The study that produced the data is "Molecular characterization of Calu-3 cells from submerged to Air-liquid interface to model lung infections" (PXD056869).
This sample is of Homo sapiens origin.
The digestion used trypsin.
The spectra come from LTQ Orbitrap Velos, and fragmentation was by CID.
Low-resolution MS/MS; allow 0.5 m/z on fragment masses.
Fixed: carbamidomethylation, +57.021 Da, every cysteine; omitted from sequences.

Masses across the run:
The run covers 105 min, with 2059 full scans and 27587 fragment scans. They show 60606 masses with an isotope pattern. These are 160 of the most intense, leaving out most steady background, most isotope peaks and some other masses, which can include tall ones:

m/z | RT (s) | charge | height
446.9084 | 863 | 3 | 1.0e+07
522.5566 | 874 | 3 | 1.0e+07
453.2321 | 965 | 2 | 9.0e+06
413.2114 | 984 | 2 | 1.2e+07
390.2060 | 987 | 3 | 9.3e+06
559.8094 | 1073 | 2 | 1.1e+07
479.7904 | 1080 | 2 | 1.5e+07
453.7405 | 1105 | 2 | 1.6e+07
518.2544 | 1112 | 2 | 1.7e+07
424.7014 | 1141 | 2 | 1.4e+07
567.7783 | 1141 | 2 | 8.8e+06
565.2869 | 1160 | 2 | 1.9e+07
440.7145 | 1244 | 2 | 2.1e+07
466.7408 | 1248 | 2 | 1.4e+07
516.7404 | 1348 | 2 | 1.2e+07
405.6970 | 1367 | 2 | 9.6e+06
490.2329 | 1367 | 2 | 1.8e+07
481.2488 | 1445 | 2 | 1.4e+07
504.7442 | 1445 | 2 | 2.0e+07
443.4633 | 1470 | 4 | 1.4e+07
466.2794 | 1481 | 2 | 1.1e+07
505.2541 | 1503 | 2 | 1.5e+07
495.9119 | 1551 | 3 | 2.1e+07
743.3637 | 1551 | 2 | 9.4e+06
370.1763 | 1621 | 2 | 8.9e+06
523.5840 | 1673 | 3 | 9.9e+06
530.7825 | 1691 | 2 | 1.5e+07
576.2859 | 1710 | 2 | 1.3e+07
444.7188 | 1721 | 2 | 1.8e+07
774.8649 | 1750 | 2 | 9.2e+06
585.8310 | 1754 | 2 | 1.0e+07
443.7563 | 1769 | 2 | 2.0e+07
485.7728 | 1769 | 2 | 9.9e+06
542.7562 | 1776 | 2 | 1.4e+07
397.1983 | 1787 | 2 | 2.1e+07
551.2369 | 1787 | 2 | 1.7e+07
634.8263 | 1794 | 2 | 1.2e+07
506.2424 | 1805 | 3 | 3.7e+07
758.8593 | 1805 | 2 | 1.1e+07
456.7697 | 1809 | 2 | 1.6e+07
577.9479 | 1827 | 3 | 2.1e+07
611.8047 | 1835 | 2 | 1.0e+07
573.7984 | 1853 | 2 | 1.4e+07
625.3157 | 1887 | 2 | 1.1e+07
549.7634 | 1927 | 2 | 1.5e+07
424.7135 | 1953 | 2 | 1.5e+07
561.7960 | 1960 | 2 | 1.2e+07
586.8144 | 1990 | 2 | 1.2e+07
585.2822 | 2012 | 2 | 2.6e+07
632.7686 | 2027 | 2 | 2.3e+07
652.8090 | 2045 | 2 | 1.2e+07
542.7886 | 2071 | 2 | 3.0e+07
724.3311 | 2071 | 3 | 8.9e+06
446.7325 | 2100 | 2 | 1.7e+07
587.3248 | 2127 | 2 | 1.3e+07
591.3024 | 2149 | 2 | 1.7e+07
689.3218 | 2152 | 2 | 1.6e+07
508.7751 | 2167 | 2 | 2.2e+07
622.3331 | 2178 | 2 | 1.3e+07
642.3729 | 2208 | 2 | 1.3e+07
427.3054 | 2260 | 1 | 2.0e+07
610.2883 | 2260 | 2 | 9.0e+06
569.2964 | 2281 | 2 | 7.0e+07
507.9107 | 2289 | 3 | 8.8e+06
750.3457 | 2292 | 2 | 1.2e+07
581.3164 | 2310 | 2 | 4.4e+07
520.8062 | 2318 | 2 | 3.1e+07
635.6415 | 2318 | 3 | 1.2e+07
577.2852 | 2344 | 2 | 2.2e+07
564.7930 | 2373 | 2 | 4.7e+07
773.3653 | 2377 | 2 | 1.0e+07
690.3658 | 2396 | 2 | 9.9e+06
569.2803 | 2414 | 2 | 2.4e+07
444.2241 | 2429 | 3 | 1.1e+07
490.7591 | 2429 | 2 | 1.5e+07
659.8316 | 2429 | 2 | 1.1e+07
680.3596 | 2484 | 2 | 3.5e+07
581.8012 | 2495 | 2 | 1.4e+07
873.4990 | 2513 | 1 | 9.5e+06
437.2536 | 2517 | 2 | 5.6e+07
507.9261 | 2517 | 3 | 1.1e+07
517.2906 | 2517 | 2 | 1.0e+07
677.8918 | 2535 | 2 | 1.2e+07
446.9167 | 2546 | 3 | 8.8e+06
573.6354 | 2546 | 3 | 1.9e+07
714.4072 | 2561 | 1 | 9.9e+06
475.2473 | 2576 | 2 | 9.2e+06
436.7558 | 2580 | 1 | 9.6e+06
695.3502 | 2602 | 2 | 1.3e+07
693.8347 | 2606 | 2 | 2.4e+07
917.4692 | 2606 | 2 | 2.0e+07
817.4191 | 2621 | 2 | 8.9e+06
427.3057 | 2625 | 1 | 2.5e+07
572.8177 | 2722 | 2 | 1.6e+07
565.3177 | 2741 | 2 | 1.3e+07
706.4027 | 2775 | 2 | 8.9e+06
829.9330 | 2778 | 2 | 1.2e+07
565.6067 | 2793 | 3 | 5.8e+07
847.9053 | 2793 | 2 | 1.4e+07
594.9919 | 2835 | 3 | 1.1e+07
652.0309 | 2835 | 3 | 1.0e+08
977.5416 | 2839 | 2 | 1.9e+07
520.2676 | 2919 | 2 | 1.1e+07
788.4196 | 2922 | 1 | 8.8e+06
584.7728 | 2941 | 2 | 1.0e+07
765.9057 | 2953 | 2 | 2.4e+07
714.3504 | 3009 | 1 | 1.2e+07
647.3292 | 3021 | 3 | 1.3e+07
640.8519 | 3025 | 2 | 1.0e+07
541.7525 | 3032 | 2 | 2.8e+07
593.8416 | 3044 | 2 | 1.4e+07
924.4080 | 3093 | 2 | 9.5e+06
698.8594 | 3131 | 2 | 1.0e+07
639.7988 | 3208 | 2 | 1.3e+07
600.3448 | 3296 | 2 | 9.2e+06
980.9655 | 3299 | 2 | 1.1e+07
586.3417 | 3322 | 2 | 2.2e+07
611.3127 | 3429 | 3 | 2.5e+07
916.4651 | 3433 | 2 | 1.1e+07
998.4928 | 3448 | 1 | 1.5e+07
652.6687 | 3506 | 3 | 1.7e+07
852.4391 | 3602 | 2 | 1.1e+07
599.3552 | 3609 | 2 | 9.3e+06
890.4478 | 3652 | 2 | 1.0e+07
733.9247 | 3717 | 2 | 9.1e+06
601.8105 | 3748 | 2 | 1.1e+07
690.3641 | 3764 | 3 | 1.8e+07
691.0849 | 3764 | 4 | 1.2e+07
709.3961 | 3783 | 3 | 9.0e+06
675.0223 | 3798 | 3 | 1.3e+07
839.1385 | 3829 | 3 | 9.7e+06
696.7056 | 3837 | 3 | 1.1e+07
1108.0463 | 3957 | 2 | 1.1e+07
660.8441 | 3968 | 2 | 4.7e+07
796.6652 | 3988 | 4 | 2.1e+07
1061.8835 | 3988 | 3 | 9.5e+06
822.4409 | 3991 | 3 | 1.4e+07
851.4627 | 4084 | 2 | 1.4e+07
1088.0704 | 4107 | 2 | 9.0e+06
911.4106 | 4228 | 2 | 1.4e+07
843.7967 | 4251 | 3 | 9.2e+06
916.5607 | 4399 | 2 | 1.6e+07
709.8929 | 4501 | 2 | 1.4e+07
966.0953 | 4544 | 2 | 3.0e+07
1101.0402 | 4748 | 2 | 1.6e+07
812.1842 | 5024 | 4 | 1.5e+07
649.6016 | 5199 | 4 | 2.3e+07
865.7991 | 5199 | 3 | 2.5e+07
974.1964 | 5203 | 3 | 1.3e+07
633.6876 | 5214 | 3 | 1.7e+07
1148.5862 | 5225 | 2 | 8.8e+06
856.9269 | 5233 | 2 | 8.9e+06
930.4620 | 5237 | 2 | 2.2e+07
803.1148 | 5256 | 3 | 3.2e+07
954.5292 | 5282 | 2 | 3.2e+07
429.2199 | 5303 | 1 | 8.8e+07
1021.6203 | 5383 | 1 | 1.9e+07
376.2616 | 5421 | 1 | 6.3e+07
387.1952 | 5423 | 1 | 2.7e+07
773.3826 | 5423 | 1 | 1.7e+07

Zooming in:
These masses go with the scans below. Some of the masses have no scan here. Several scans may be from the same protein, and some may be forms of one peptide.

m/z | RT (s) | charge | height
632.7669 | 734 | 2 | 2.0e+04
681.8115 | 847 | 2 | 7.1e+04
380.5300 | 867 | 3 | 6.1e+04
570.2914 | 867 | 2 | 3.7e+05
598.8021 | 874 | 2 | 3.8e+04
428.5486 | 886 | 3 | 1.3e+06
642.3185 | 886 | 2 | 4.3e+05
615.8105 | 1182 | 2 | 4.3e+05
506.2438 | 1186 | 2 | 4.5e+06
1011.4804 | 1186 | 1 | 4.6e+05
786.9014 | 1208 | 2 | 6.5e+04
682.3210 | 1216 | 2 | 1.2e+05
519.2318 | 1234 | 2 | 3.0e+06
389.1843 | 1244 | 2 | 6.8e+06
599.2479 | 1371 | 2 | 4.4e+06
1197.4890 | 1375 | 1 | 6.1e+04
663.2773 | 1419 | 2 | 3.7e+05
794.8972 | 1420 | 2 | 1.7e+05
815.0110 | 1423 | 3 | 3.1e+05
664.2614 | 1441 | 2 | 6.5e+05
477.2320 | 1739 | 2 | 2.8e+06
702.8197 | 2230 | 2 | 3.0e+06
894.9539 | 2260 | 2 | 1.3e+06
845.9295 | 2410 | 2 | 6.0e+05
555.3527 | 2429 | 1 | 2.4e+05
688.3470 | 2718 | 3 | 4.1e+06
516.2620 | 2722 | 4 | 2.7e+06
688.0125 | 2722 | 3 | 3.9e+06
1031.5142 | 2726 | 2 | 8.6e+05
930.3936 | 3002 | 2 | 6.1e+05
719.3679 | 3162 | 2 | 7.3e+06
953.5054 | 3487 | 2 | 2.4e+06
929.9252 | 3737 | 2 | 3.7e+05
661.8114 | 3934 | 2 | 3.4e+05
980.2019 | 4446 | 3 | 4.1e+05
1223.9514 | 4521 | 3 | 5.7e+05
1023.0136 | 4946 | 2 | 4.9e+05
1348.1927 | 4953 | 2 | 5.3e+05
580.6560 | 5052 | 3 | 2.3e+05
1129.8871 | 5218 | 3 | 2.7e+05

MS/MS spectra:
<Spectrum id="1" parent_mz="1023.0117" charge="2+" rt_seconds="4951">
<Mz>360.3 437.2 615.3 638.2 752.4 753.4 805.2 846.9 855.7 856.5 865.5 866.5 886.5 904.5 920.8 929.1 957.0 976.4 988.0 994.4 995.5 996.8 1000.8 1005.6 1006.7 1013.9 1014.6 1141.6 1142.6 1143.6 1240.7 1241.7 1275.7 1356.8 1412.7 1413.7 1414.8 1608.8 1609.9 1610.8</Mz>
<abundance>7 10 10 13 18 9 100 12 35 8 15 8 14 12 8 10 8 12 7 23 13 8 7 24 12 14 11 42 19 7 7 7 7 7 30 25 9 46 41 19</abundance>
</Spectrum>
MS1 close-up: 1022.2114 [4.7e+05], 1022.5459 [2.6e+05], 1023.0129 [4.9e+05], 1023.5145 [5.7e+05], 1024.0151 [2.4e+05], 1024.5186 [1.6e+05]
Fragment ions: y3 (360.3), b4 (437.2), b6-H2O (615.3), y5 (638.2), y6 (752.4), y6 M+1 (753.4), b8 or y14(2+) (805.2), y15(2+) (855.7), y7 (865.5), y7 M+1 (866.5), b9-H2O (886.5), b9 (904.5), y16(2+) (929.1), y8-H2O (976.4), y8 (994.4), y8 M+1 (995.5), precursor-H2O(2+) (1013.9), y9 (1141.6), y9 M+1 (1142.6), y10 (1240.7), y10 M+1 (1241.7), b12-H2O (1275.7), y12 (1412.7), y12 M+1 (1413.7), y14 (1608.8), y14 M+1 (1609.9)
Match: TSFTPVGDVFELNFMNVK
ID confidence: confident
From: Dolichyl-diphosphooligosaccharide--protein glycosyltransferase subunit 2 (RPN2, P04844)

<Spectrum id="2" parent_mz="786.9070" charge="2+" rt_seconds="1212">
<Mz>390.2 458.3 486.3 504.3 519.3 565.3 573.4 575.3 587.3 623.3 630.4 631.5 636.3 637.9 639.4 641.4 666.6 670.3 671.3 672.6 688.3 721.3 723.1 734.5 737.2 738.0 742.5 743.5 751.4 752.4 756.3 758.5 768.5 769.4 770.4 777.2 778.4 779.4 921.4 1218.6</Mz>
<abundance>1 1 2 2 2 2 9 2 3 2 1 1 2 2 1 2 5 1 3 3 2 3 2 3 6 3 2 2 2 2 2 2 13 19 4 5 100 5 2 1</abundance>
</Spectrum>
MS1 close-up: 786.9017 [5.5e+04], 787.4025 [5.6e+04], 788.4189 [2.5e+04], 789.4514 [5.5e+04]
Fragment ions: y14(2+) (666.6), y7 (721.3)
Match: QLGGPEAAKSDETAAK
ID confidence: likely
From: Heat shock protein beta-1 (HSPB1, P04792), if the peptide is right

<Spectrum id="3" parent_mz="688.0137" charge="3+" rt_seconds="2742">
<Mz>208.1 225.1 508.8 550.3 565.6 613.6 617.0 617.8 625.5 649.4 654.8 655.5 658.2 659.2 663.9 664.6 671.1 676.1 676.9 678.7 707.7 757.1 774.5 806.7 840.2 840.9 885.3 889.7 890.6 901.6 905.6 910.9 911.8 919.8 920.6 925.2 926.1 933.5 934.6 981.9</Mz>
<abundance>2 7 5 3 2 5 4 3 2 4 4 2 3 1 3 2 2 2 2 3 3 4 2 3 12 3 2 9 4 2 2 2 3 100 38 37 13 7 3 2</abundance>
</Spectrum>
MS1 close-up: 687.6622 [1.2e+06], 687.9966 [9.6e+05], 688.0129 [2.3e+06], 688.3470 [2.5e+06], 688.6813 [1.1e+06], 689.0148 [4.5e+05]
Fragment ions: b2 (225.1), b9(2+) (508.8), b10(2+) (565.6), y5 (649.4), y14(2+) (806.7), y16(2+) (919.8), y8 (933.5), y8 M+1 (934.6)
Match: SHPEVSIEHLGQVVQCSR
ID confidence: probable
From: Mucin-5AC (MUC5AC, P98088)

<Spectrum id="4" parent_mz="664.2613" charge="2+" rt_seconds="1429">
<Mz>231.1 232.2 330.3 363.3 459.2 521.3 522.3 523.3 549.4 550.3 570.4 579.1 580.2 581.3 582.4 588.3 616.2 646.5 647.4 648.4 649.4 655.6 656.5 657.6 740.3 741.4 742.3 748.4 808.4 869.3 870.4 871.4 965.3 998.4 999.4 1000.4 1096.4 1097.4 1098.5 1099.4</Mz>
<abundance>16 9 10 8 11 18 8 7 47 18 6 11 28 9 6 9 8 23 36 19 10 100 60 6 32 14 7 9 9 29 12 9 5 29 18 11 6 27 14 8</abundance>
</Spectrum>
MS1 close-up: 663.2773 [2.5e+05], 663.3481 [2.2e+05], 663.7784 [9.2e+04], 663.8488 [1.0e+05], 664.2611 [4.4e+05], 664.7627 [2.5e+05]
Fragment ions: b2 (231.1), y2 (232.2), b3 (330.3), y3 (363.3), b4 (459.2), y4 (523.3), y9(2+) (549.4), b5-H2O (570.4), y5 (580.2), y5 M+1 (581.3), b5 (588.3), precursor-H2O(2+) (655.6), y6 (740.3), y6 M+1 (741.4), b6 (748.4), y7 (869.3), y7 M+1 (870.4), b8 (965.3), y8 (998.4), y8 M+1 (999.4), b9 (1096.4), y9 (1097.4), y9 M+1 (1098.5)
Match: TEVEECGCMGR
ID confidence: confident
From: Mucin-5AC (MUC5AC, P98088)

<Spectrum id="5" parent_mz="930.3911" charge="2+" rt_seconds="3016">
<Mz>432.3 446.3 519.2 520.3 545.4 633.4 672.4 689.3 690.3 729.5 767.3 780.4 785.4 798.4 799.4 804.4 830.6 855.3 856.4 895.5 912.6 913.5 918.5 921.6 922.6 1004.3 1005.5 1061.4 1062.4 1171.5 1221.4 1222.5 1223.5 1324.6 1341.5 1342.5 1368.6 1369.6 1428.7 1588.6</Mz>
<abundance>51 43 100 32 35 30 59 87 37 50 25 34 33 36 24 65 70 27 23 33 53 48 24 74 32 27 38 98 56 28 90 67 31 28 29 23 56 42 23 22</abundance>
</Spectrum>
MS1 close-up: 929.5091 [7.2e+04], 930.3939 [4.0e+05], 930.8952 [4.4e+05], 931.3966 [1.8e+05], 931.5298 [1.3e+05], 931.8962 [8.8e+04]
Fragment ions: y3 (432.3), y4 (519.2), y4 M+1 (520.3), y6 (689.3), y6 M+1 (690.3), y7 (804.4), b7 (856.4), precursor-H2O(2+) (921.6), y9 (1004.3), y10 (1061.4), y10 M+1 (1062.4), b10 (1171.5), y11 (1221.4), y11 M+1 (1222.5), b12-NH3 (1324.6), b12 (1341.5), b12 M+1 (1342.5), y12 (1368.6), y12 M+1 (1369.6), b13 (1428.7), b14 (1588.6)
Match: VDNYFCGAEDGLSCPR
ID confidence: confident
From: Mucin-5AC (MUC5AC, P98088)

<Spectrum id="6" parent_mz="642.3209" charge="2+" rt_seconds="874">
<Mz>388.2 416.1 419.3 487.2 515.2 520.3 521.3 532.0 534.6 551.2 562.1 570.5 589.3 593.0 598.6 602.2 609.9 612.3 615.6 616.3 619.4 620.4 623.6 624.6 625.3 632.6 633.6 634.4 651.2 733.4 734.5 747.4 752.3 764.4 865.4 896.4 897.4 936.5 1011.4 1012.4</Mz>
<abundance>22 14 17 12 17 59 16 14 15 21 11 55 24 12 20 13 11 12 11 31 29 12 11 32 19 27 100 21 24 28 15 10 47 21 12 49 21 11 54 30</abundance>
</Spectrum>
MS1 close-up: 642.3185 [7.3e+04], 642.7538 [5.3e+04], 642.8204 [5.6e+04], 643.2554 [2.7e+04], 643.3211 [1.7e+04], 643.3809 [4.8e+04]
Fragment ions: b4 (388.2), y4 (419.3), y5 (520.3), y5 M+1 (521.3), b5 (551.2), y10(2+) (570.5), y6 (619.4), y6 M+1 (620.4), precursor-H2O(2+) (633.6), y7 (733.4), y7 M+1 (734.5), b7-NH3 (747.4), b7 (764.4), b8 (865.4), y8 (896.4), y8 M+1 (897.4), b9 (936.5), y9 (1011.4), y9 M+1 (1012.4)
Match: SGKDYNVTANSK
ID confidence: confident
From: L-lactate dehydrogenase A chain (LDHA, P00338)

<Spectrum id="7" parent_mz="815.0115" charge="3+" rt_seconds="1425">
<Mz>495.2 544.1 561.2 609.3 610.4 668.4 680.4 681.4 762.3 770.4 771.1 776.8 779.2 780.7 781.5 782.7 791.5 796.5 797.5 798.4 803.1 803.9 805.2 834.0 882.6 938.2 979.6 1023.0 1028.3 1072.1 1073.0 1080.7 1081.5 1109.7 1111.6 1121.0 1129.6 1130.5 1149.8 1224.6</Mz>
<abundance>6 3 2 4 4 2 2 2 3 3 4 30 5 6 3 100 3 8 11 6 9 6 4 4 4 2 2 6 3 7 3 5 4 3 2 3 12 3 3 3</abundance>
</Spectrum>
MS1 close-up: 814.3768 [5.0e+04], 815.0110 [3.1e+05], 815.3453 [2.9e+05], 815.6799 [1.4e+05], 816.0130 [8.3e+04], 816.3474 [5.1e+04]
Fragment ions: y5 (609.3), y10(2+) (610.4), b6 (680.4), precursor-H3PO4(3+) (782.7), y20(3+) (796.5), y15(2+) (882.6), y18-H3PO4(2+) (1023.0), b10 (1109.7), y19(2+) (1129.6), b11 (1224.6)
Match: GKDSYETSQLDDQS[Phospho]AETHSHK
ID confidence: possible
Alternative assignments: GKDSYETSQLDDQSAETHS[Phospho]HK - unlikely
From: Osteopontin (SPP1, P10451), if the peptide is right

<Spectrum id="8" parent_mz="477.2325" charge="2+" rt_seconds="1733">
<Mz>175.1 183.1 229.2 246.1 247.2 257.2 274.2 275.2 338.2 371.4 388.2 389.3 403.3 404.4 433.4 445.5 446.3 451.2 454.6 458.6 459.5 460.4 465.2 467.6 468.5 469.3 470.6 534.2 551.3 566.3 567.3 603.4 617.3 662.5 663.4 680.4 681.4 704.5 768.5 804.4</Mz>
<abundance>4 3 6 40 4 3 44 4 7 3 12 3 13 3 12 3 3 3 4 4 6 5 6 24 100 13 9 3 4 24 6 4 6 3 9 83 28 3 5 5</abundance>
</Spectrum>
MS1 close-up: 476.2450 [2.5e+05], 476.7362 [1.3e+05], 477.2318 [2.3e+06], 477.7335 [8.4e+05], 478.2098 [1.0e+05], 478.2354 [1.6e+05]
Fragment ions: y1 (175.1), a2 (246.1), y2 or b2 (274.2), b3 (388.2), b3 M+1 (389.3), y3 (403.3), y3 M+1 (404.4), precursor-H2O(2+) (468.5), b4-NH3 (534.2), b4 (551.3), y4 (566.3), y4 M+1 (567.3), y5-NH3 or b5-NH3 (663.4), y5 (680.4), y5 M+1 (681.4)
Match: CLNYEVR
ID confidence: confident
From: Mucin-5AC (MUC5AC, P98088)

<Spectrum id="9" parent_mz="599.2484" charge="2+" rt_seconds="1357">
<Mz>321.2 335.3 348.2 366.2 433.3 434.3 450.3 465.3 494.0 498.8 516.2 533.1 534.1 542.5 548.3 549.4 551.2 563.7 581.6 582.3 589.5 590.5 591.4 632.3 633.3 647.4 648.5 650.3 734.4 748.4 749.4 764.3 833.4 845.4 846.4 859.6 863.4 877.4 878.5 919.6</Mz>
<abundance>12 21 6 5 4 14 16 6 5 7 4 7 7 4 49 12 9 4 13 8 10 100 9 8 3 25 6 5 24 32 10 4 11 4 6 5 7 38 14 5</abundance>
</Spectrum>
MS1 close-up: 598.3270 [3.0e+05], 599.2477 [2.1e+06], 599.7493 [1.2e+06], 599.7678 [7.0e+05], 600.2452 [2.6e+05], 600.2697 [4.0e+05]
Fragment ions: b2 (321.2), y2 (335.3), y3 (434.3), b3 (450.3), y4 (548.3), y4 M+1 (549.4), b4 (551.2), precursor-H2O(2+) (590.5), b5-H2O (632.3), y5 (647.4), y5 M+1 (648.5), b5 (650.3), y6 (748.4), y6 M+1 (749.4), b6 (764.3), b7-H2O (845.4), b7-NH3 (846.4), y7-H2O (859.6), b7 (863.4), y7 (877.4), y7 M+1 (878.5)
Match: CCETVNVCR
ID confidence: confident
From: Mucin-5AC (MUC5AC, P98088)

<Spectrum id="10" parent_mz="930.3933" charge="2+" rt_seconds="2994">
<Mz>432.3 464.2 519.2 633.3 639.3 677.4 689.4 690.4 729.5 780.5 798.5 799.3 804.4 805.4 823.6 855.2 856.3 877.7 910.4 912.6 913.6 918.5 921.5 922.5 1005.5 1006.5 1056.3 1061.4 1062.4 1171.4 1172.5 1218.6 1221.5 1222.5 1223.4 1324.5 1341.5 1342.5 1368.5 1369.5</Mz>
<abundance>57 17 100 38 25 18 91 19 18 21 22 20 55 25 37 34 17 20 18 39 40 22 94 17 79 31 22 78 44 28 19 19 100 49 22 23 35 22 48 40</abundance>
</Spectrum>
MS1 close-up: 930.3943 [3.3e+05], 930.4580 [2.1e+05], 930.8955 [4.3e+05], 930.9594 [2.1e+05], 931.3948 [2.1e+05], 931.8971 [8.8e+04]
Same precursor as scan 5 and at about the same time. Shared peaks include that scan's b12, y3, y4, y6, y7, y10, y11 and y12.
Fragment ions: y3 (432.3), a4 (464.2), y4 (519.2), b5 (639.3), y6 (689.4), y6 M+1 (690.4), b6 (799.3), y7 (804.4), y7 M+1 (805.4), y14(2+) (823.6), b7 (856.3), b8-NH3 (910.4), precursor-H2O(2+) (921.5), b9 (1056.3), y10 (1061.4), y10 M+1 (1062.4), b10 (1171.4), b10 M+1 (1172.5), y11 (1221.5), y11 M+1 (1222.5), b12-NH3 (1324.5), b12 (1341.5), b12 M+1 (1342.5), y12 (1368.5), y12 M+1 (1369.5)
Match: VDNYFCGAEDGLSCPR
ID confidence: confident
From: Mucin-5AC (MUC5AC, P98088)

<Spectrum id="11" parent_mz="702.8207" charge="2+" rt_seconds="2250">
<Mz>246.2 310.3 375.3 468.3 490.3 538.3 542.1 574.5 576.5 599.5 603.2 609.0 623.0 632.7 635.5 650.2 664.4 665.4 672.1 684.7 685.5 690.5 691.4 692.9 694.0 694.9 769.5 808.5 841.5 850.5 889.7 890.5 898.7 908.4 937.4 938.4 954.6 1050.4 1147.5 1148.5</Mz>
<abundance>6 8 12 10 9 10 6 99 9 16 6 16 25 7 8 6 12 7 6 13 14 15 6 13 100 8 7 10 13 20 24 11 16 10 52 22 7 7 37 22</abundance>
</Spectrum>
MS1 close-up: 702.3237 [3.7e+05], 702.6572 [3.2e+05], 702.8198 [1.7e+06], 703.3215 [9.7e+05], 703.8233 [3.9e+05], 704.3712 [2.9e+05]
Fragment ions: y2 (246.2), y3 (375.3), b4 (468.3), y4 (490.3), y10(2+) (574.5), y5 (603.2), y11(2+) (623.0), y6 (690.5), y6 M+1 (691.4), precursor-H2O(2+) (694.0), y7 (850.5), y8 (937.4), y8 M+1 (938.4), y9 (1050.4), y10 (1147.5), y10 M+1 (1148.5)
Match: CPPLSCSLDEAR
ID confidence: confident
From: Mucin-5AC (MUC5AC, P98088)

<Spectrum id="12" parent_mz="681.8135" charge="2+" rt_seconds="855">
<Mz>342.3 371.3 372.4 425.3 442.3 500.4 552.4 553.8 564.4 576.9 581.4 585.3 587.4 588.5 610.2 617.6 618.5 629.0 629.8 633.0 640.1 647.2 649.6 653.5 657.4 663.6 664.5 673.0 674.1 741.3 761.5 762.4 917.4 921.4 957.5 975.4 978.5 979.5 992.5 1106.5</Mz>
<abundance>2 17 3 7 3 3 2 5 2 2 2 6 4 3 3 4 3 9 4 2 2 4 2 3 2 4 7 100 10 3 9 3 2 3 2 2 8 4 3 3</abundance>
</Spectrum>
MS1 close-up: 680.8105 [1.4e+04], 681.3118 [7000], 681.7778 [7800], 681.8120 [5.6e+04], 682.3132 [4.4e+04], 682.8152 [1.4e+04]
Fragment ions: y3 (371.3), y3 M+1 (372.4), b4-NH3 (425.3), b4 (442.3), y4 (500.4), y10(2+) (553.8), b5-NH3 (585.3), y5 (587.4), y6-NH3 (657.4), precursor-H2O(2+) (673.0), y7 (761.5), y7 M+1 (762.4), y8 (921.4), b9-NH3 (975.4), y9 (978.5), y9 M+1 (979.5), b9 (992.5), y10 (1106.5)
Match: QQQGCSSSEPVR
ID confidence: confident
From: Mucin-5AC (MUC5AC, P98088)

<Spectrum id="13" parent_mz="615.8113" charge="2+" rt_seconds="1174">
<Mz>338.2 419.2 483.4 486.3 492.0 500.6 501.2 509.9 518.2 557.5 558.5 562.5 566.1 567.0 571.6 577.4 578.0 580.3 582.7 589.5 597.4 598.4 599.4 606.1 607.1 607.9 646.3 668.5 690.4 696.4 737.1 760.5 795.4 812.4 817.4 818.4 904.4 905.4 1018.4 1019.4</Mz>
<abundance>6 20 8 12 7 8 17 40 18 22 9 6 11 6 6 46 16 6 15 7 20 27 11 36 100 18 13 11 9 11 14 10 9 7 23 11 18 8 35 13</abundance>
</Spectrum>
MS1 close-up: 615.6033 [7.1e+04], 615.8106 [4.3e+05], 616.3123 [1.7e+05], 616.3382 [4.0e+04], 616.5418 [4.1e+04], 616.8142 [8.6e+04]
Fragment ions: y3 (419.2), y4-NH3 (501.2), y10(2+) (509.9), y4 (518.2), y5 (589.5), precursor-H2O(2+) (607.1), y6 (646.3), b8-NH3 (696.4), y7 (760.5), b9-NH3 (795.4), b9 (812.4), y8 (817.4), y8 M+1 (818.4), y9 (904.4), y9 M+1 (905.4), y10 (1018.4), y10 M+1 (1019.4)
Match: VINSGNGAVEDR
ID confidence: confident
From: CD44 antigen (CD44, P16070)

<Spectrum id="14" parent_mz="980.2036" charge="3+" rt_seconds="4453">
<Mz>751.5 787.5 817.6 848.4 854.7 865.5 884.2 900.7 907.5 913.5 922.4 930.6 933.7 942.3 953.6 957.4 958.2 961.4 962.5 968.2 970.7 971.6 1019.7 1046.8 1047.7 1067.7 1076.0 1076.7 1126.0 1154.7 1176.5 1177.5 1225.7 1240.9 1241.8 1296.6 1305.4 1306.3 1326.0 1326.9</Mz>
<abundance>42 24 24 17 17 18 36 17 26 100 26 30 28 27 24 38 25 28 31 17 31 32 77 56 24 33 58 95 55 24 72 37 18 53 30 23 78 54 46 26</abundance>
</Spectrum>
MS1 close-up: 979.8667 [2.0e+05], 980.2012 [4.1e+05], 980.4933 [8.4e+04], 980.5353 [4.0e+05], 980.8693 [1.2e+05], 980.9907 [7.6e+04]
Fragment ions: b7 (787.5), y7 (817.6), y16(2+) (884.2), b8 (900.7), y8 (930.6), y17(2+) (933.7), y26(3+) (942.3), b9-H2O (953.6), b9 (971.6), y19(2+) (1019.7), y9 (1067.7), y20(2+) (1076.0), y21(2+) (1126.0), y10 (1154.7), y22(2+) (1176.5), y11 (1225.7), y23(2+) (1240.9), y24(2+) (1305.4), b25(2+) (1326.0)
Match: LSKEETVLATVQALQTASHLSQQADLR selected as M+1
ID confidence: probable
From: Dolichyl-diphosphooligosaccharide--protein glycosyltransferase subunit 2 (RPN2, P04844)

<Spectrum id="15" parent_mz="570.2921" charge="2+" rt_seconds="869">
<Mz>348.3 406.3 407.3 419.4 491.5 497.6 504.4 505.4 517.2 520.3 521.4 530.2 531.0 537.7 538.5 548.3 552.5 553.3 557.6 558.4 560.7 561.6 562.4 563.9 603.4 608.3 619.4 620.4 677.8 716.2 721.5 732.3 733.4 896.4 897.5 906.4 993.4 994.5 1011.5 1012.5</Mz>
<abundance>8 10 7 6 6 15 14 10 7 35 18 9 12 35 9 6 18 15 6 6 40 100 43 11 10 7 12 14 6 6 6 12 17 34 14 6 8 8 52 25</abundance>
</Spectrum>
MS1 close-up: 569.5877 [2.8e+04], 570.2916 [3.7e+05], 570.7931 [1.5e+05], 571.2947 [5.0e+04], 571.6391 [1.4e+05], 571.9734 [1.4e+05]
Compared with scan 6, the neutral mass is about 144.06 Da lighter. Shared peaks include scan 6's y4, y5, y6, y7, y8 and y9. Moved by the same mass: scan 6's b7 to 620.4 (b5 here), b8 to 721.5 (b6 here).
Fragment ions: y3 (348.3), y4 (419.4), b4-NH3 (504.4), y5 (520.3), precursor-H2O(2+) (561.6), b5-NH3 (603.4), y6 (619.4), b5 (620.4), b6 (721.5), y7 (733.4), y8 (896.4), y8 M+1 (897.5), b8 (906.4), y9 (1011.5), y9 M+1 (1012.5)
Match: KDYNVTANSK
ID confidence: confident
From: L-lactate dehydrogenase A chain (LDHA, P00338)

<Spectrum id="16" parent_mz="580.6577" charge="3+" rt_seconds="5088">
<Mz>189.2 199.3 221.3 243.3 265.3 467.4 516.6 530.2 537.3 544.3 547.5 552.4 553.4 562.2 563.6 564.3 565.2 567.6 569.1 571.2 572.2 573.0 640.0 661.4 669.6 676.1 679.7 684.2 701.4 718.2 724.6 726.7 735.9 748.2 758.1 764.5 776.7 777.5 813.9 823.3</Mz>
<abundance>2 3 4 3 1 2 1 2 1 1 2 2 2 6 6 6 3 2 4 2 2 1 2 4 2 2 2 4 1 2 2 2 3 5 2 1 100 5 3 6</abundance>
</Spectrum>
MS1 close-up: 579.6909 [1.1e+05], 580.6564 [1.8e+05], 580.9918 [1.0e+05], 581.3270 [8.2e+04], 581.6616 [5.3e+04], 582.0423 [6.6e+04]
Fragment ions: b11(2+) (564.3), y14(2+) (776.7)
Match: STPTNQKGSIIPNNIR
ID confidence: unlikely
From: Ciliary microtubule inner protein 4 (CIMIP4, O43247), if the peptide is right

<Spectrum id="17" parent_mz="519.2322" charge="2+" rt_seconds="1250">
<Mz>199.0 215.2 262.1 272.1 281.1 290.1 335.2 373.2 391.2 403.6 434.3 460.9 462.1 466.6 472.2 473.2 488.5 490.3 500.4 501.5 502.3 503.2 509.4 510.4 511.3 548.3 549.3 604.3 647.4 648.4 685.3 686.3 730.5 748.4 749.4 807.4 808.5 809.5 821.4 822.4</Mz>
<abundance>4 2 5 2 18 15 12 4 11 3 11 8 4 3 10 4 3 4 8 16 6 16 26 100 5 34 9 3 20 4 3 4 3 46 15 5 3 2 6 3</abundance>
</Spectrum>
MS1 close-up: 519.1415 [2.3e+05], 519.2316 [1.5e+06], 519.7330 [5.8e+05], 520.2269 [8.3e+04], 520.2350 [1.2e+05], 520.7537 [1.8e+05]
Against scan 9, this peptide measures about 160.03 Da lighter. The peaks in common include scan 9's y2, y3, y4, y5 and y6. Shifted by that mass: scan 9's b3 to 290.1 (b2 here), b4 to 391.2 (b3 here), b5 to 490.3 (b4 here), b6 to 604.3 (b5 here).
Fragment ions: a2 (262.1), b2-H2O (272.1), b2 (290.1), y2 (335.2), b3-H2O (373.2), b3 (391.2), y3 (434.3), b4-H2O (472.2), b4-H2O M+1 (473.2), b4 (490.3), precursor-H2O(2+) (510.4), y4 (548.3), y4 M+1 (549.3), b5 (604.3), y5 (647.4), y5 M+1 (648.4), b6-H2O (685.3), b6-NH3 (686.3), y6-H2O (730.5), y6 (748.4), y6 M+1 (749.4)
Match: CETVNVCR
ID confidence: confident
From: Mucin-5AC (MUC5AC, P98088)

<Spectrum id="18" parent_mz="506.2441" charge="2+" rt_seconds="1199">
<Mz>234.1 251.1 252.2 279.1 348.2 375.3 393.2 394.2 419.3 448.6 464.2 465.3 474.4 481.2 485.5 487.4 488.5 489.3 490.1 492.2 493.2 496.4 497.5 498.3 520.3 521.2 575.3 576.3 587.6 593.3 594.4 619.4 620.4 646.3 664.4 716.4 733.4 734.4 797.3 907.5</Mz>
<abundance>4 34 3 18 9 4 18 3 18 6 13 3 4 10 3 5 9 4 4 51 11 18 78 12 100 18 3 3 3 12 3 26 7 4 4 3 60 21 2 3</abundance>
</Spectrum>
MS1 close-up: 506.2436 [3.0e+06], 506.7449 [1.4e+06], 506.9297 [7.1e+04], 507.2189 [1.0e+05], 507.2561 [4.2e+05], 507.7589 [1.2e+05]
Compared with scan 15, this peptide measures about 128.10 Da lighter. Recurring here: scan 15's y3, y4, y5, y6 and y7. Moved by the same mass: scan 15's b5 to 492.2 (b4 here), b6 to 593.3 (b5 here).
Fragment ions: y2 (234.1), a2 (251.1), b2 (279.1), y3 (348.2), b3 (393.2), b3 M+1 (394.2), y4 (419.3), a4 (464.2), b4 (492.2), b4 M+1 (493.2), precursor-H2O(2+) (497.5), y5 (520.3), y5 M+1 (521.2), b5-H2O (575.3), b5-NH3 (576.3), b5 (593.3), b5 M+1 (594.4), y6 (619.4), y6 M+1 (620.4), b6-H2O (646.3), b6 (664.4), y7-NH3 (716.4), y7 (733.4), y7 M+1 (734.4)
Match: DYNVTANSK
ID confidence: confident
From: L-lactate dehydrogenase A chain (LDHA, P00338)

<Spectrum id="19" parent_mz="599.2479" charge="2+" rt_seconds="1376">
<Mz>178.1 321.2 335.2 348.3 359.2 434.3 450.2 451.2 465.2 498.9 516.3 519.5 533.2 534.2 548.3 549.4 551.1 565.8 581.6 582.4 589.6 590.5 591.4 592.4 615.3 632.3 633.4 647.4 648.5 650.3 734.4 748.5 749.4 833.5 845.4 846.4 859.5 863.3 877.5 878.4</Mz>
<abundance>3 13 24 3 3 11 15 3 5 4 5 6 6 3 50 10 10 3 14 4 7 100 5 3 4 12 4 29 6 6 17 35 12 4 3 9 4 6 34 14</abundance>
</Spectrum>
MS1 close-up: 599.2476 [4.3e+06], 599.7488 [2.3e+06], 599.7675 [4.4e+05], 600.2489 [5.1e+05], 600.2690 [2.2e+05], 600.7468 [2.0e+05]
Same precursor as scan 9 and at about the same time. Recurring here: that scan's b5, b7, y2, y3, y4, y5, y6 and y7.
Fragment ions: b2 (321.2), y2 (335.2), y3 (434.3), b3 (450.2), b3 M+1 (451.2), y8(2+) (519.5), b4-H2O (533.2), y4 (548.3), y4 M+1 (549.4), b4 (551.1), precursor-H2O(2+) (590.5), b5-H2O (632.3), b5-H2O M+1 (633.4), y5 (647.4), y5 M+1 (648.5), b5 (650.3), y6 (748.5), y6 M+1 (749.4), b7-H2O (845.4), b7-NH3 (846.4), y7-H2O (859.5), b7 (863.3), y7 (877.5), y7 M+1 (878.4)
Match: CCETVNVCR
ID confidence: confident
From: Mucin-5AC (MUC5AC, P98088)

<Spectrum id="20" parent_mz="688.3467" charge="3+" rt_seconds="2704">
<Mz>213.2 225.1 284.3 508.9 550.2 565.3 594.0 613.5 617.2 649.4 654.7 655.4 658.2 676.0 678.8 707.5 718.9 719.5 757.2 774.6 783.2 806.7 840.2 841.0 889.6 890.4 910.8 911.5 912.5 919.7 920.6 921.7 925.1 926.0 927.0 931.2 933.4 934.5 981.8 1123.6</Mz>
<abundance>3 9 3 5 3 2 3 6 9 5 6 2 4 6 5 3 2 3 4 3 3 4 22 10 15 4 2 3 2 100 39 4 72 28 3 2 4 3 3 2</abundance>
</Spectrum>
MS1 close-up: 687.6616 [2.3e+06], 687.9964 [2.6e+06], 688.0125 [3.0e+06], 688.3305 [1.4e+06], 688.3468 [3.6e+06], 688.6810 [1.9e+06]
Fragment ions: b2 (225.1), b9(2+) (508.9), b10(2+) (565.3), b11(2+) (594.0), y5 (649.4), b13(2+) (707.5), y14(2+) (806.7), y16(2+) (919.7), y8 (933.4)
Match: SHPEVSIEHLGQVVQCSR selected as M+1
ID confidence: probable
From: Mucin-5AC (MUC5AC, P98088)

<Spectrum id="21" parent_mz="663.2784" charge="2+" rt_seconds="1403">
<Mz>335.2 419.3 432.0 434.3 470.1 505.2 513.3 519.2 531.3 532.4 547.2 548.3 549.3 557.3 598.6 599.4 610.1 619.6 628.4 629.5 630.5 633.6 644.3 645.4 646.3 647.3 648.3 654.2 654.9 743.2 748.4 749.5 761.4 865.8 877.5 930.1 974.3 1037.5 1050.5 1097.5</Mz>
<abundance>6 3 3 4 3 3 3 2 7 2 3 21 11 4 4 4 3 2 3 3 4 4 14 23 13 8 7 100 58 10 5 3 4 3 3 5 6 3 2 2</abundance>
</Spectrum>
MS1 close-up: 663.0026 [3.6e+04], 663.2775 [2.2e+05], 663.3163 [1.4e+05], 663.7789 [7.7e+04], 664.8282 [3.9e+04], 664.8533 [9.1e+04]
Compared with scan 9, the neutral mass is about 128.06 Da heavier. Recurring here: that scan's y2, y3, y4, y5, y6 and y7.
Fragment ions: y2 (335.2), y3 (434.3), y4-NH3 (531.3), y4-NH3 M+1 (532.4), y4 (548.3), y9(2+) (599.4), y5 (647.3), precursor-H2O(2+) (654.2), y6 (748.4), y6 M+1 (749.5), b6-NH3 (761.4), y7 (877.5), b8-NH3 (974.3), y8 (1037.5)
Match: QCCETVNVCR
ID confidence: confident
From: Mucin-5AC (MUC5AC, P98088)

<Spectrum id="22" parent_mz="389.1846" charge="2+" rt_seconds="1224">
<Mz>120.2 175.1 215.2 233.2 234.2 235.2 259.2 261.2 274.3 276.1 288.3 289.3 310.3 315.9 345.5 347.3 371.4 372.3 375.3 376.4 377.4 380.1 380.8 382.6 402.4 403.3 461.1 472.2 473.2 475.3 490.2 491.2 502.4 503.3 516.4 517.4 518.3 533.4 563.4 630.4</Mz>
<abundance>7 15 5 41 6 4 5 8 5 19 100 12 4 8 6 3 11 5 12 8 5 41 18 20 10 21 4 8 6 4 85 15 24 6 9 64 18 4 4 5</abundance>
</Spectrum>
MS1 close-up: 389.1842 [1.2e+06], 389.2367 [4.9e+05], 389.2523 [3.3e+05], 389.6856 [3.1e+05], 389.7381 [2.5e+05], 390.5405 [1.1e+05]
Fragment ions: y2-NH3 (259.2), b3 (274.3), y2 (276.1), y3 (375.3), precursor-H2O(2+) (380.1), b4 (403.3), b5 (502.4), b5 M+1 (503.3)
Match: DASEVEK
ID confidence: unlikely
Alternative assignments: SAEDLDK - unlikely
From: Interferon-induced GTP-binding protein Mx1 (MX1, P20591), if the peptide is right

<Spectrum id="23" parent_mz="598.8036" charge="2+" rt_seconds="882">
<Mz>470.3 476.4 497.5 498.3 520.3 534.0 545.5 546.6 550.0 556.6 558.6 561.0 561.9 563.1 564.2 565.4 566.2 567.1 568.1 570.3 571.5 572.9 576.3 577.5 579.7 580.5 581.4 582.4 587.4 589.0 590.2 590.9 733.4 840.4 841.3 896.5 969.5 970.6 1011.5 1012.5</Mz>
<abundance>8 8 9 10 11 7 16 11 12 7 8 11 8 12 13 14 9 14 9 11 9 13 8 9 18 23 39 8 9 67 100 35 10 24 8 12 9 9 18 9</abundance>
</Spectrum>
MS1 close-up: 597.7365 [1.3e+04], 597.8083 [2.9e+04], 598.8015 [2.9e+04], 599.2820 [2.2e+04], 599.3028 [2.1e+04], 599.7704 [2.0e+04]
Relative to scan 15, this peptide measures about 57.02 Da heavier. Shared peaks include scan 15's y5, y7, y8 and y9.
Fragment ions: y5 (520.3), y10(2+) (570.3), precursor-H2O(2+) (590.2), y7 (733.4), y8 (896.5), y9 (1011.5), y9 M+1 (1012.5)
Match: GKDYNVTANSK
ID confidence: confident
From: L-lactate dehydrogenase A chain (LDHA, P00338)

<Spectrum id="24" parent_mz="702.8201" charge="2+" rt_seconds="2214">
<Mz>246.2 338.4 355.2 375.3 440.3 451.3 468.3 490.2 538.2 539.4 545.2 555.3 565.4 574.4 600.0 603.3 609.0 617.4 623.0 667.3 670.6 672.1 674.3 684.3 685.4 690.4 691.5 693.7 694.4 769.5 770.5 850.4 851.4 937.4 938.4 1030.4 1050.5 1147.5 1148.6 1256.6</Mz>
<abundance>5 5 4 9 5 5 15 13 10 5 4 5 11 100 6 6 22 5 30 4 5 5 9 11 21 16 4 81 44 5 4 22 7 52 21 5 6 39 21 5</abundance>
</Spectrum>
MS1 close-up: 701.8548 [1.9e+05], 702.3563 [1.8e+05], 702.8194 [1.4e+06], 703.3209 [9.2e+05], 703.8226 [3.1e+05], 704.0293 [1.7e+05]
Same precursor as scan 11. Recurring here: scan 11's y5, y6, y7, y8, y9, y10, y10(2+) and y11(2+).
Fragment ions: y2 (246.2), b3 (355.2), y3 (375.3), a4 (440.3), b4-NH3 (451.3), b4 (468.3), y4 (490.2), b5-NH3 (538.2), b5 (555.3), y10-H2O(2+) (565.4), y10(2+) (574.4), y5 (603.3), y11(2+) (623.0), y6 (690.4), y6 M+1 (691.5), precursor-H2O(2+) (693.7), y7 (850.4), y7 M+1 (851.4), y8 (937.4), y8 M+1 (938.4), b9 (1030.4), y9 (1050.5), y10 (1147.5), y10 M+1 (1148.6)
Match: CPPLSCSLDEAR
ID confidence: confident
From: Mucin-5AC (MUC5AC, P98088)

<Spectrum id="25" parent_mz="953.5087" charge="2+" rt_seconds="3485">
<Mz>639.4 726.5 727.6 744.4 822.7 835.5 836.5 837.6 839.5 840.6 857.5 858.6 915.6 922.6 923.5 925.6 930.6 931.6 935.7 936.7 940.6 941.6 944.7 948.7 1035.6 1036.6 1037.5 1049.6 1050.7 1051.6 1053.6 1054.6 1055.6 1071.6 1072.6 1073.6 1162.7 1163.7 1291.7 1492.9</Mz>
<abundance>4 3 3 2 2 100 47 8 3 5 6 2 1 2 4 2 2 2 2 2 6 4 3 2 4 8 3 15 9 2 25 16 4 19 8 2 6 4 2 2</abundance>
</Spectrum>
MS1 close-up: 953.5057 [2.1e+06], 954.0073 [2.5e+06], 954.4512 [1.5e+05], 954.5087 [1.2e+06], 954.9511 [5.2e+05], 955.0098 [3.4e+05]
Fragment ions: y5 (639.4), b7 (744.4), y7 (835.5), y7 M+1 (836.5), b8-H2O (839.5), b8-NH3 (840.6), b8 (857.5), b8 M+1 (858.6), y8-NH3 (931.6), b9-H2O (940.6), precursor-H2O(2+) (944.7), y9 (1049.6), y9 M+1 (1050.7), b10-H2O (1053.6), b10 (1071.6), b10 M+1 (1072.6), y10 (1162.7), y10 M+1 (1163.7)
Match: LATQSNEITIPVTFESR
ID confidence: probable
From: Heat shock protein beta-1 (HSPB1, P04792)

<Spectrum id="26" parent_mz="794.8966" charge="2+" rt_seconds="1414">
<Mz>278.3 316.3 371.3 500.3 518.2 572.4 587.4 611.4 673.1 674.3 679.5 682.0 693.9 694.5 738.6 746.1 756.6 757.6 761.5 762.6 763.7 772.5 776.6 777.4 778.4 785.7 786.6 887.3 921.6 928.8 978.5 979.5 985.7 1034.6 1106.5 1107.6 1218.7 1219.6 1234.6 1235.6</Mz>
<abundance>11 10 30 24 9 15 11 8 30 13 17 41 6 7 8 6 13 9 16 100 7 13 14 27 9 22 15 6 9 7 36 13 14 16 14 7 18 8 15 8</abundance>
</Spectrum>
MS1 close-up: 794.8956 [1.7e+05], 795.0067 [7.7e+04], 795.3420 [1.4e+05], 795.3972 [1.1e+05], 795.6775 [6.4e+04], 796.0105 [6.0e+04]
Compared with scan 12, this peptide measures about 226.17 Da heavier. Recurring here: that scan's y3, y4, y5, y7, y8, y9 and y10. Moved by the same mass: scan 12's b9 to 1218.7 (b11 here).
Fragment ions: y3 (371.3), y4 (500.3), y5 (587.4), b5 (611.4), y12-H2O(2+) (673.1), y12(2+) (682.0), y13(2+) (738.6), y7 (761.5), y8 (921.6), y9 (978.5), y9 M+1 (979.5), y10 (1106.5), y10 M+1 (1107.6), b11 (1218.7), b11 M+1 (1219.6), y11 (1234.6), y11 M+1 (1235.6)
Match: IIQQQGCSSSEPVR
ID confidence: confident
From: Mucin-5AC (MUC5AC, P98088)

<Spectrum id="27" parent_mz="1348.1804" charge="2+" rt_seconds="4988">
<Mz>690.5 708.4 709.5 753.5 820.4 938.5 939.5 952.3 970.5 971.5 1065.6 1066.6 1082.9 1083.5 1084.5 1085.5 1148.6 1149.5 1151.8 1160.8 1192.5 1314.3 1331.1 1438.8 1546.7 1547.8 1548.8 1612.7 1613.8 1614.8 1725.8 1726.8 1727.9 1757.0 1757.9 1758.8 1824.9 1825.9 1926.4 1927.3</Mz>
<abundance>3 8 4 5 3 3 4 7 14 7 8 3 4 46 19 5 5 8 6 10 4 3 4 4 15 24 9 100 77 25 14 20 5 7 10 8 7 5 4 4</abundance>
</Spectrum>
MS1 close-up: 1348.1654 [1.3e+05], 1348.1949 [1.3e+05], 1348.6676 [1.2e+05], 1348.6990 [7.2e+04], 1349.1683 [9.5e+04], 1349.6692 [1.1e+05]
Fragment ions: y6 (753.5), b8-H2O (952.3), b8 (970.5), b8 M+1 (971.5), b9-H2O (1065.6), b9-H2O M+1 (1066.6), b9 (1083.5), b9 M+1 (1084.5), y19(2+) (1160.8), y9 (1192.5), y13 (1612.7), y13 M+1 (1613.8), y14 (1725.8), y15 (1824.9), y15 M+1 (1825.9)
Match: VFEPCHTVIPPLLFYEGCVFDR
ID confidence: probable
From: Mucin-5AC (MUC5AC, P98088)

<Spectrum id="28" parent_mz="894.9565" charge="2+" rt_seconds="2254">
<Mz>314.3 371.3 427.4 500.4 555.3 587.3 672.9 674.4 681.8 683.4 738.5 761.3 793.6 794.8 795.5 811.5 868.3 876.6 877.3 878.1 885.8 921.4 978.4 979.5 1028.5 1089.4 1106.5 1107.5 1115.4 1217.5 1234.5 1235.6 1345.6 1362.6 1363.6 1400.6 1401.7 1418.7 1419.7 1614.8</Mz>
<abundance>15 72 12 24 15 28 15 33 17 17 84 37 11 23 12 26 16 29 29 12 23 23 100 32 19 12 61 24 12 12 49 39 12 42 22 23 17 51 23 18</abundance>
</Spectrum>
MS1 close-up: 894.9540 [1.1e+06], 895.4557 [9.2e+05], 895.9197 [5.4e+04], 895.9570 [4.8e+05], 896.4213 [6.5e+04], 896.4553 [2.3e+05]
Compared with scan 26, the neutral mass is about 200.12 Da heavier. Recurring here: that scan's y5, y7, y8, y9, y10, y11, y12(2+) and y13(2+). Moved by the same mass: scan 26's b5 to 811.5 (b7 here), b11 to 1418.7 (b13 here).
Fragment ions: b3 (314.3), y3 (371.3), b4 (427.4), y4 (500.4), b5 (555.3), y5 (587.3), y12-H2O(2+) (672.9), y6 (674.4), y12(2+) (681.8), b6 (683.4), y13(2+) (738.5), y7 (761.3), b7-H2O (793.6), y14(2+) (794.8), b7 (811.5), precursor-H2O(2+) (885.8), y8 (921.4), y9 (978.4), y9 M+1 (979.5), b9 (1028.5), y10-NH3 (1089.4), y10 (1106.5), y10 M+1 (1107.5), y11-NH3 (1217.5), y11 (1234.5), y11 M+1 (1235.6), y12-NH3 (1345.6), y12 (1362.6), y12 M+1 (1363.6), b13-H2O (1400.6), b13 (1418.7), b13 M+1 (1419.7), b15 (1614.8)
Match: SLIIQQQGCSSSEPVR
ID confidence: confident
From: Mucin-5AC (MUC5AC, P98088)

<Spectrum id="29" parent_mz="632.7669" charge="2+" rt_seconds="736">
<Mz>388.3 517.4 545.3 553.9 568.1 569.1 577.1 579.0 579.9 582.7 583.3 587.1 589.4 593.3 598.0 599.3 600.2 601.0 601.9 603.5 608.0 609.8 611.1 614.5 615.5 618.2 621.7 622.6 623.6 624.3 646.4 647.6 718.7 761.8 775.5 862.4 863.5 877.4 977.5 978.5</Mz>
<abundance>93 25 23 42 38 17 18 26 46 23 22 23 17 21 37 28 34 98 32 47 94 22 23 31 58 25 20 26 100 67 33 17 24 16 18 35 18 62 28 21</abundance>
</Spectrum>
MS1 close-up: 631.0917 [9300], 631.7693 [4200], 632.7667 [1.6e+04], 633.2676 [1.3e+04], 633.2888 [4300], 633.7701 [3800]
Fragment ions: y4 (388.3), y5 (517.4), y10(2+) (553.9), precursor-H2O(2+) (623.6), y6 (646.4), y7 (775.5), y8 (862.4), y8 M+1 (863.5), b8 (877.4), y9 (977.5), y9 M+1 (978.5)
Match: ASEDSEEEPSGK
ID confidence: confident
From: MICAL-like protein 2 (MICALL2, Q8IY33)

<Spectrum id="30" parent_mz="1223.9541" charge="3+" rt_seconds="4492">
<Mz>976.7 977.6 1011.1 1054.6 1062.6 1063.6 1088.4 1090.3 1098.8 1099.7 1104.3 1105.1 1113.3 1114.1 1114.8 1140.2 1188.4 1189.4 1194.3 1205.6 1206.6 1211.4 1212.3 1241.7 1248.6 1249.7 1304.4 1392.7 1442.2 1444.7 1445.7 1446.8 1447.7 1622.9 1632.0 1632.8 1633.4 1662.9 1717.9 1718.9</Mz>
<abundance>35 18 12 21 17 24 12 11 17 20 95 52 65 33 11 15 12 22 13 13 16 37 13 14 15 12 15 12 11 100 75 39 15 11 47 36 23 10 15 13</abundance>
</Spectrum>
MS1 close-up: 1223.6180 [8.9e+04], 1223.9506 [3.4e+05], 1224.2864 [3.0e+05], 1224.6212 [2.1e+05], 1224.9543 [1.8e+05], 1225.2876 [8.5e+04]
Fragment ions: b18(2+) (976.7), b19-H2O(2+) (1011.1), b20-H2O(2+) (1054.6), y11 (1062.6), b20(2+) (1063.6), y31(3+) (1088.4), b21-H2O(2+) (1104.3), b21(2+) (1113.3), b23(2+) (1211.4), y12 (1248.6), y12 M+1 (1249.7), b24(2+) (1304.4), b27(2+) (1442.2), y14 (1444.7), y14 M+1 (1445.7), y31-H2O(2+) (1622.9), y31(2+) (1632.0), y17 (1717.9), y17 M+1 (1718.9)
Match: LGVHPLSCHGWVLGEHGDSSVPVWSGMNVAGVSLK selected as M+1
ID confidence: possible
From: L-lactate dehydrogenase A chain (LDHA, P00338), if the peptide is right

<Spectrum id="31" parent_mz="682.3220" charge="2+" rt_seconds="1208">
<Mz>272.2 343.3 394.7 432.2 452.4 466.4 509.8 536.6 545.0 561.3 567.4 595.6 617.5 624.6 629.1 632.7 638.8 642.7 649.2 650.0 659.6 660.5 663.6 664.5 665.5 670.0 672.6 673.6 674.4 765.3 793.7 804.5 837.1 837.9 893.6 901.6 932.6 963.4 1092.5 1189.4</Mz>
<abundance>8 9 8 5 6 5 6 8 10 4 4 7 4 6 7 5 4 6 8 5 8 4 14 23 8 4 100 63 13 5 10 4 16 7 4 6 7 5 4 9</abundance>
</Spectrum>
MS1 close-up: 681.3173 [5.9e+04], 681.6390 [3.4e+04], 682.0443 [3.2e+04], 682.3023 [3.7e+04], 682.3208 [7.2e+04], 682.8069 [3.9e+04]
Fragment ions: b2 (272.2), y3 (432.2), y4 (561.3), b8 (932.6), y8 (963.4), y9 (1092.5), b10 (1189.4)
Match: RDEMVATEQER
ID confidence: probable
From: Sarcoplasmic/endoplasmic reticulum calcium ATPase 2 (ATP2A2, P16615)

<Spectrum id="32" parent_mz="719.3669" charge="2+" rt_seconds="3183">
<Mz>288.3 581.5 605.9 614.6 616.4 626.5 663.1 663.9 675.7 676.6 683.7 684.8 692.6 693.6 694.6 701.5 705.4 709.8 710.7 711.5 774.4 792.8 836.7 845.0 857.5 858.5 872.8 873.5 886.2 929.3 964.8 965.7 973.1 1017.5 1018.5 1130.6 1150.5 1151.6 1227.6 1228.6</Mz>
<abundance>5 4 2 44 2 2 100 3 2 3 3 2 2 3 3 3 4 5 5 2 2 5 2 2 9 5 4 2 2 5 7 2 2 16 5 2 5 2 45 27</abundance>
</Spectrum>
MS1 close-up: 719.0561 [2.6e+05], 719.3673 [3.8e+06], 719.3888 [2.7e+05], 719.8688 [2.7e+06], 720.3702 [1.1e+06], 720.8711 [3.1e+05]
Fragment ions: y2 (288.3), b5 (581.5), y9(2+) (614.6), y10(2+) (663.1), y6 (857.5), b7 (858.5), y7 (1017.5), y7 M+1 (1018.5), y8 (1130.6), b9 (1150.5), b9 M+1 (1151.6), y9 (1227.6), y9 M+1 (1228.6)
Match: LPPICYNYEIR
ID confidence: confident
From: Mucin-5AC (MUC5AC, P98088)

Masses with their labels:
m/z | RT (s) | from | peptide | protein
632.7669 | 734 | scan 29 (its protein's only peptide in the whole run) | ASEDSEEEPSGK | MICALL2 (rests on one peptide)
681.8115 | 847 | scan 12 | QQQGCSSSEPVR | MUC5AC
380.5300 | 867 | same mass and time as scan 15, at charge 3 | KDYNVTANSK | LDHA
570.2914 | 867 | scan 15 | KDYNVTANSK | LDHA
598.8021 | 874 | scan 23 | GKDYNVTANSK | LDHA
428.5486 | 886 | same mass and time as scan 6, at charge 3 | SGKDYNVTANSK | LDHA
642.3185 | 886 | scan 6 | SGKDYNVTANSK | LDHA
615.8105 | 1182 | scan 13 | VINSGNGAVEDR | CD44
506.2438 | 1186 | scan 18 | DYNVTANSK | LDHA
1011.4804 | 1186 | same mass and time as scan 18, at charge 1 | DYNVTANSK | LDHA
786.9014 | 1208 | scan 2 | QLGGPEAAKSDETAAK (uncertain) | HSPB1, if the peptide is right
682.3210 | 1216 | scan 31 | RDEMVATEQER | ATP2A2
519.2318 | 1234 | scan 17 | CETVNVCR | MUC5AC
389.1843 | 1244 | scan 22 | DASEVEK (only a guess) | MX1, if the peptide is right
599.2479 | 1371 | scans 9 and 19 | CCETVNVCR | MUC5AC
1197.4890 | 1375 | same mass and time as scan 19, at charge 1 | CCETVNVCR | MUC5AC
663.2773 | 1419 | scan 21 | QCCETVNVCR | MUC5AC
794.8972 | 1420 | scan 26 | IIQQQGCSSSEPVR | MUC5AC
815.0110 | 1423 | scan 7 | GKDSYETSQLDDQS[Phospho]AETHSHK (uncertain) | SPP1, if the peptide is right
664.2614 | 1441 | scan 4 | TEVEECGCMGR | MUC5AC
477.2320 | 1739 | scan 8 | CLNYEVR | MUC5AC
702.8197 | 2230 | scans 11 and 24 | CPPLSCSLDEAR | MUC5AC
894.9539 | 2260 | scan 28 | SLIIQQQGCSSSEPVR | MUC5AC
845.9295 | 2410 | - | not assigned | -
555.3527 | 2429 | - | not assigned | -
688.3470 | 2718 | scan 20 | SHPEVSIEHLGQVVQCSR selected as M+1 | MUC5AC
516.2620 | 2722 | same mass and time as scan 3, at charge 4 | SHPEVSIEHLGQVVQCSR | MUC5AC
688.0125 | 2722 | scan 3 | SHPEVSIEHLGQVVQCSR | MUC5AC
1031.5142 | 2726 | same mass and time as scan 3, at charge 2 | SHPEVSIEHLGQVVQCSR | MUC5AC
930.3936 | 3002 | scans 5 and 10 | VDNYFCGAEDGLSCPR | MUC5AC
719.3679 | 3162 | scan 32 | LPPICYNYEIR | MUC5AC
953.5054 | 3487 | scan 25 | LATQSNEITIPVTFESR | HSPB1
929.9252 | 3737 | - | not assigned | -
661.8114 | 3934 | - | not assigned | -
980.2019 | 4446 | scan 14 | LSKEETVLATVQALQTASHLSQQADLR selected as M+1 | RPN2
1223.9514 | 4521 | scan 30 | LGVHPLSCHGWVLGEHGDSSVPVWSGMNVAGVSLK selected as M+1 (uncertain) | LDHA, if the peptide is right
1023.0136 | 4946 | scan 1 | TSFTPVGDVFELNFMNVK | RPN2
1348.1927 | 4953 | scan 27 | VFEPCHTVIPPLLFYEGCVFDR | MUC5AC
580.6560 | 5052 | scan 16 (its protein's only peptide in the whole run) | STPTNQKGSIIPNNIR (only a guess) | CIMIP4, if the peptide is right (rests on one peptide)
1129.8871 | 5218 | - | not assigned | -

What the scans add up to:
- Scans 1 and 14: 2 peptides of Dolichyl-diphosphooligosaccharide--protein glycosyltransferase subunit 2 (RPN2, P04844). These scans cover residues 152-178 and 323-340 of its 631 residues.
- Scans 3, 4, 5, 8, 9, 10, 11, 12, 17, 19, 20, 21, 24, 26, 27, 28 and 32: 13 peptides of Mucin-5AC (MUC5AC, P98088). These scans cover residues 1657-1667, 1669-1678, 1796-1813, 1831-1837, 4962-4977, 5154-5175, 5498-5509, 5538-5553 and 5607-5617 of its 5654 residues.
- Scans 6, 15, 18 and 23: 4 peptides of L-lactate dehydrogenase A chain (LDHA, P00338). These scans cover residues 79-90 of its 332 residues. Scan 30 may belong here too.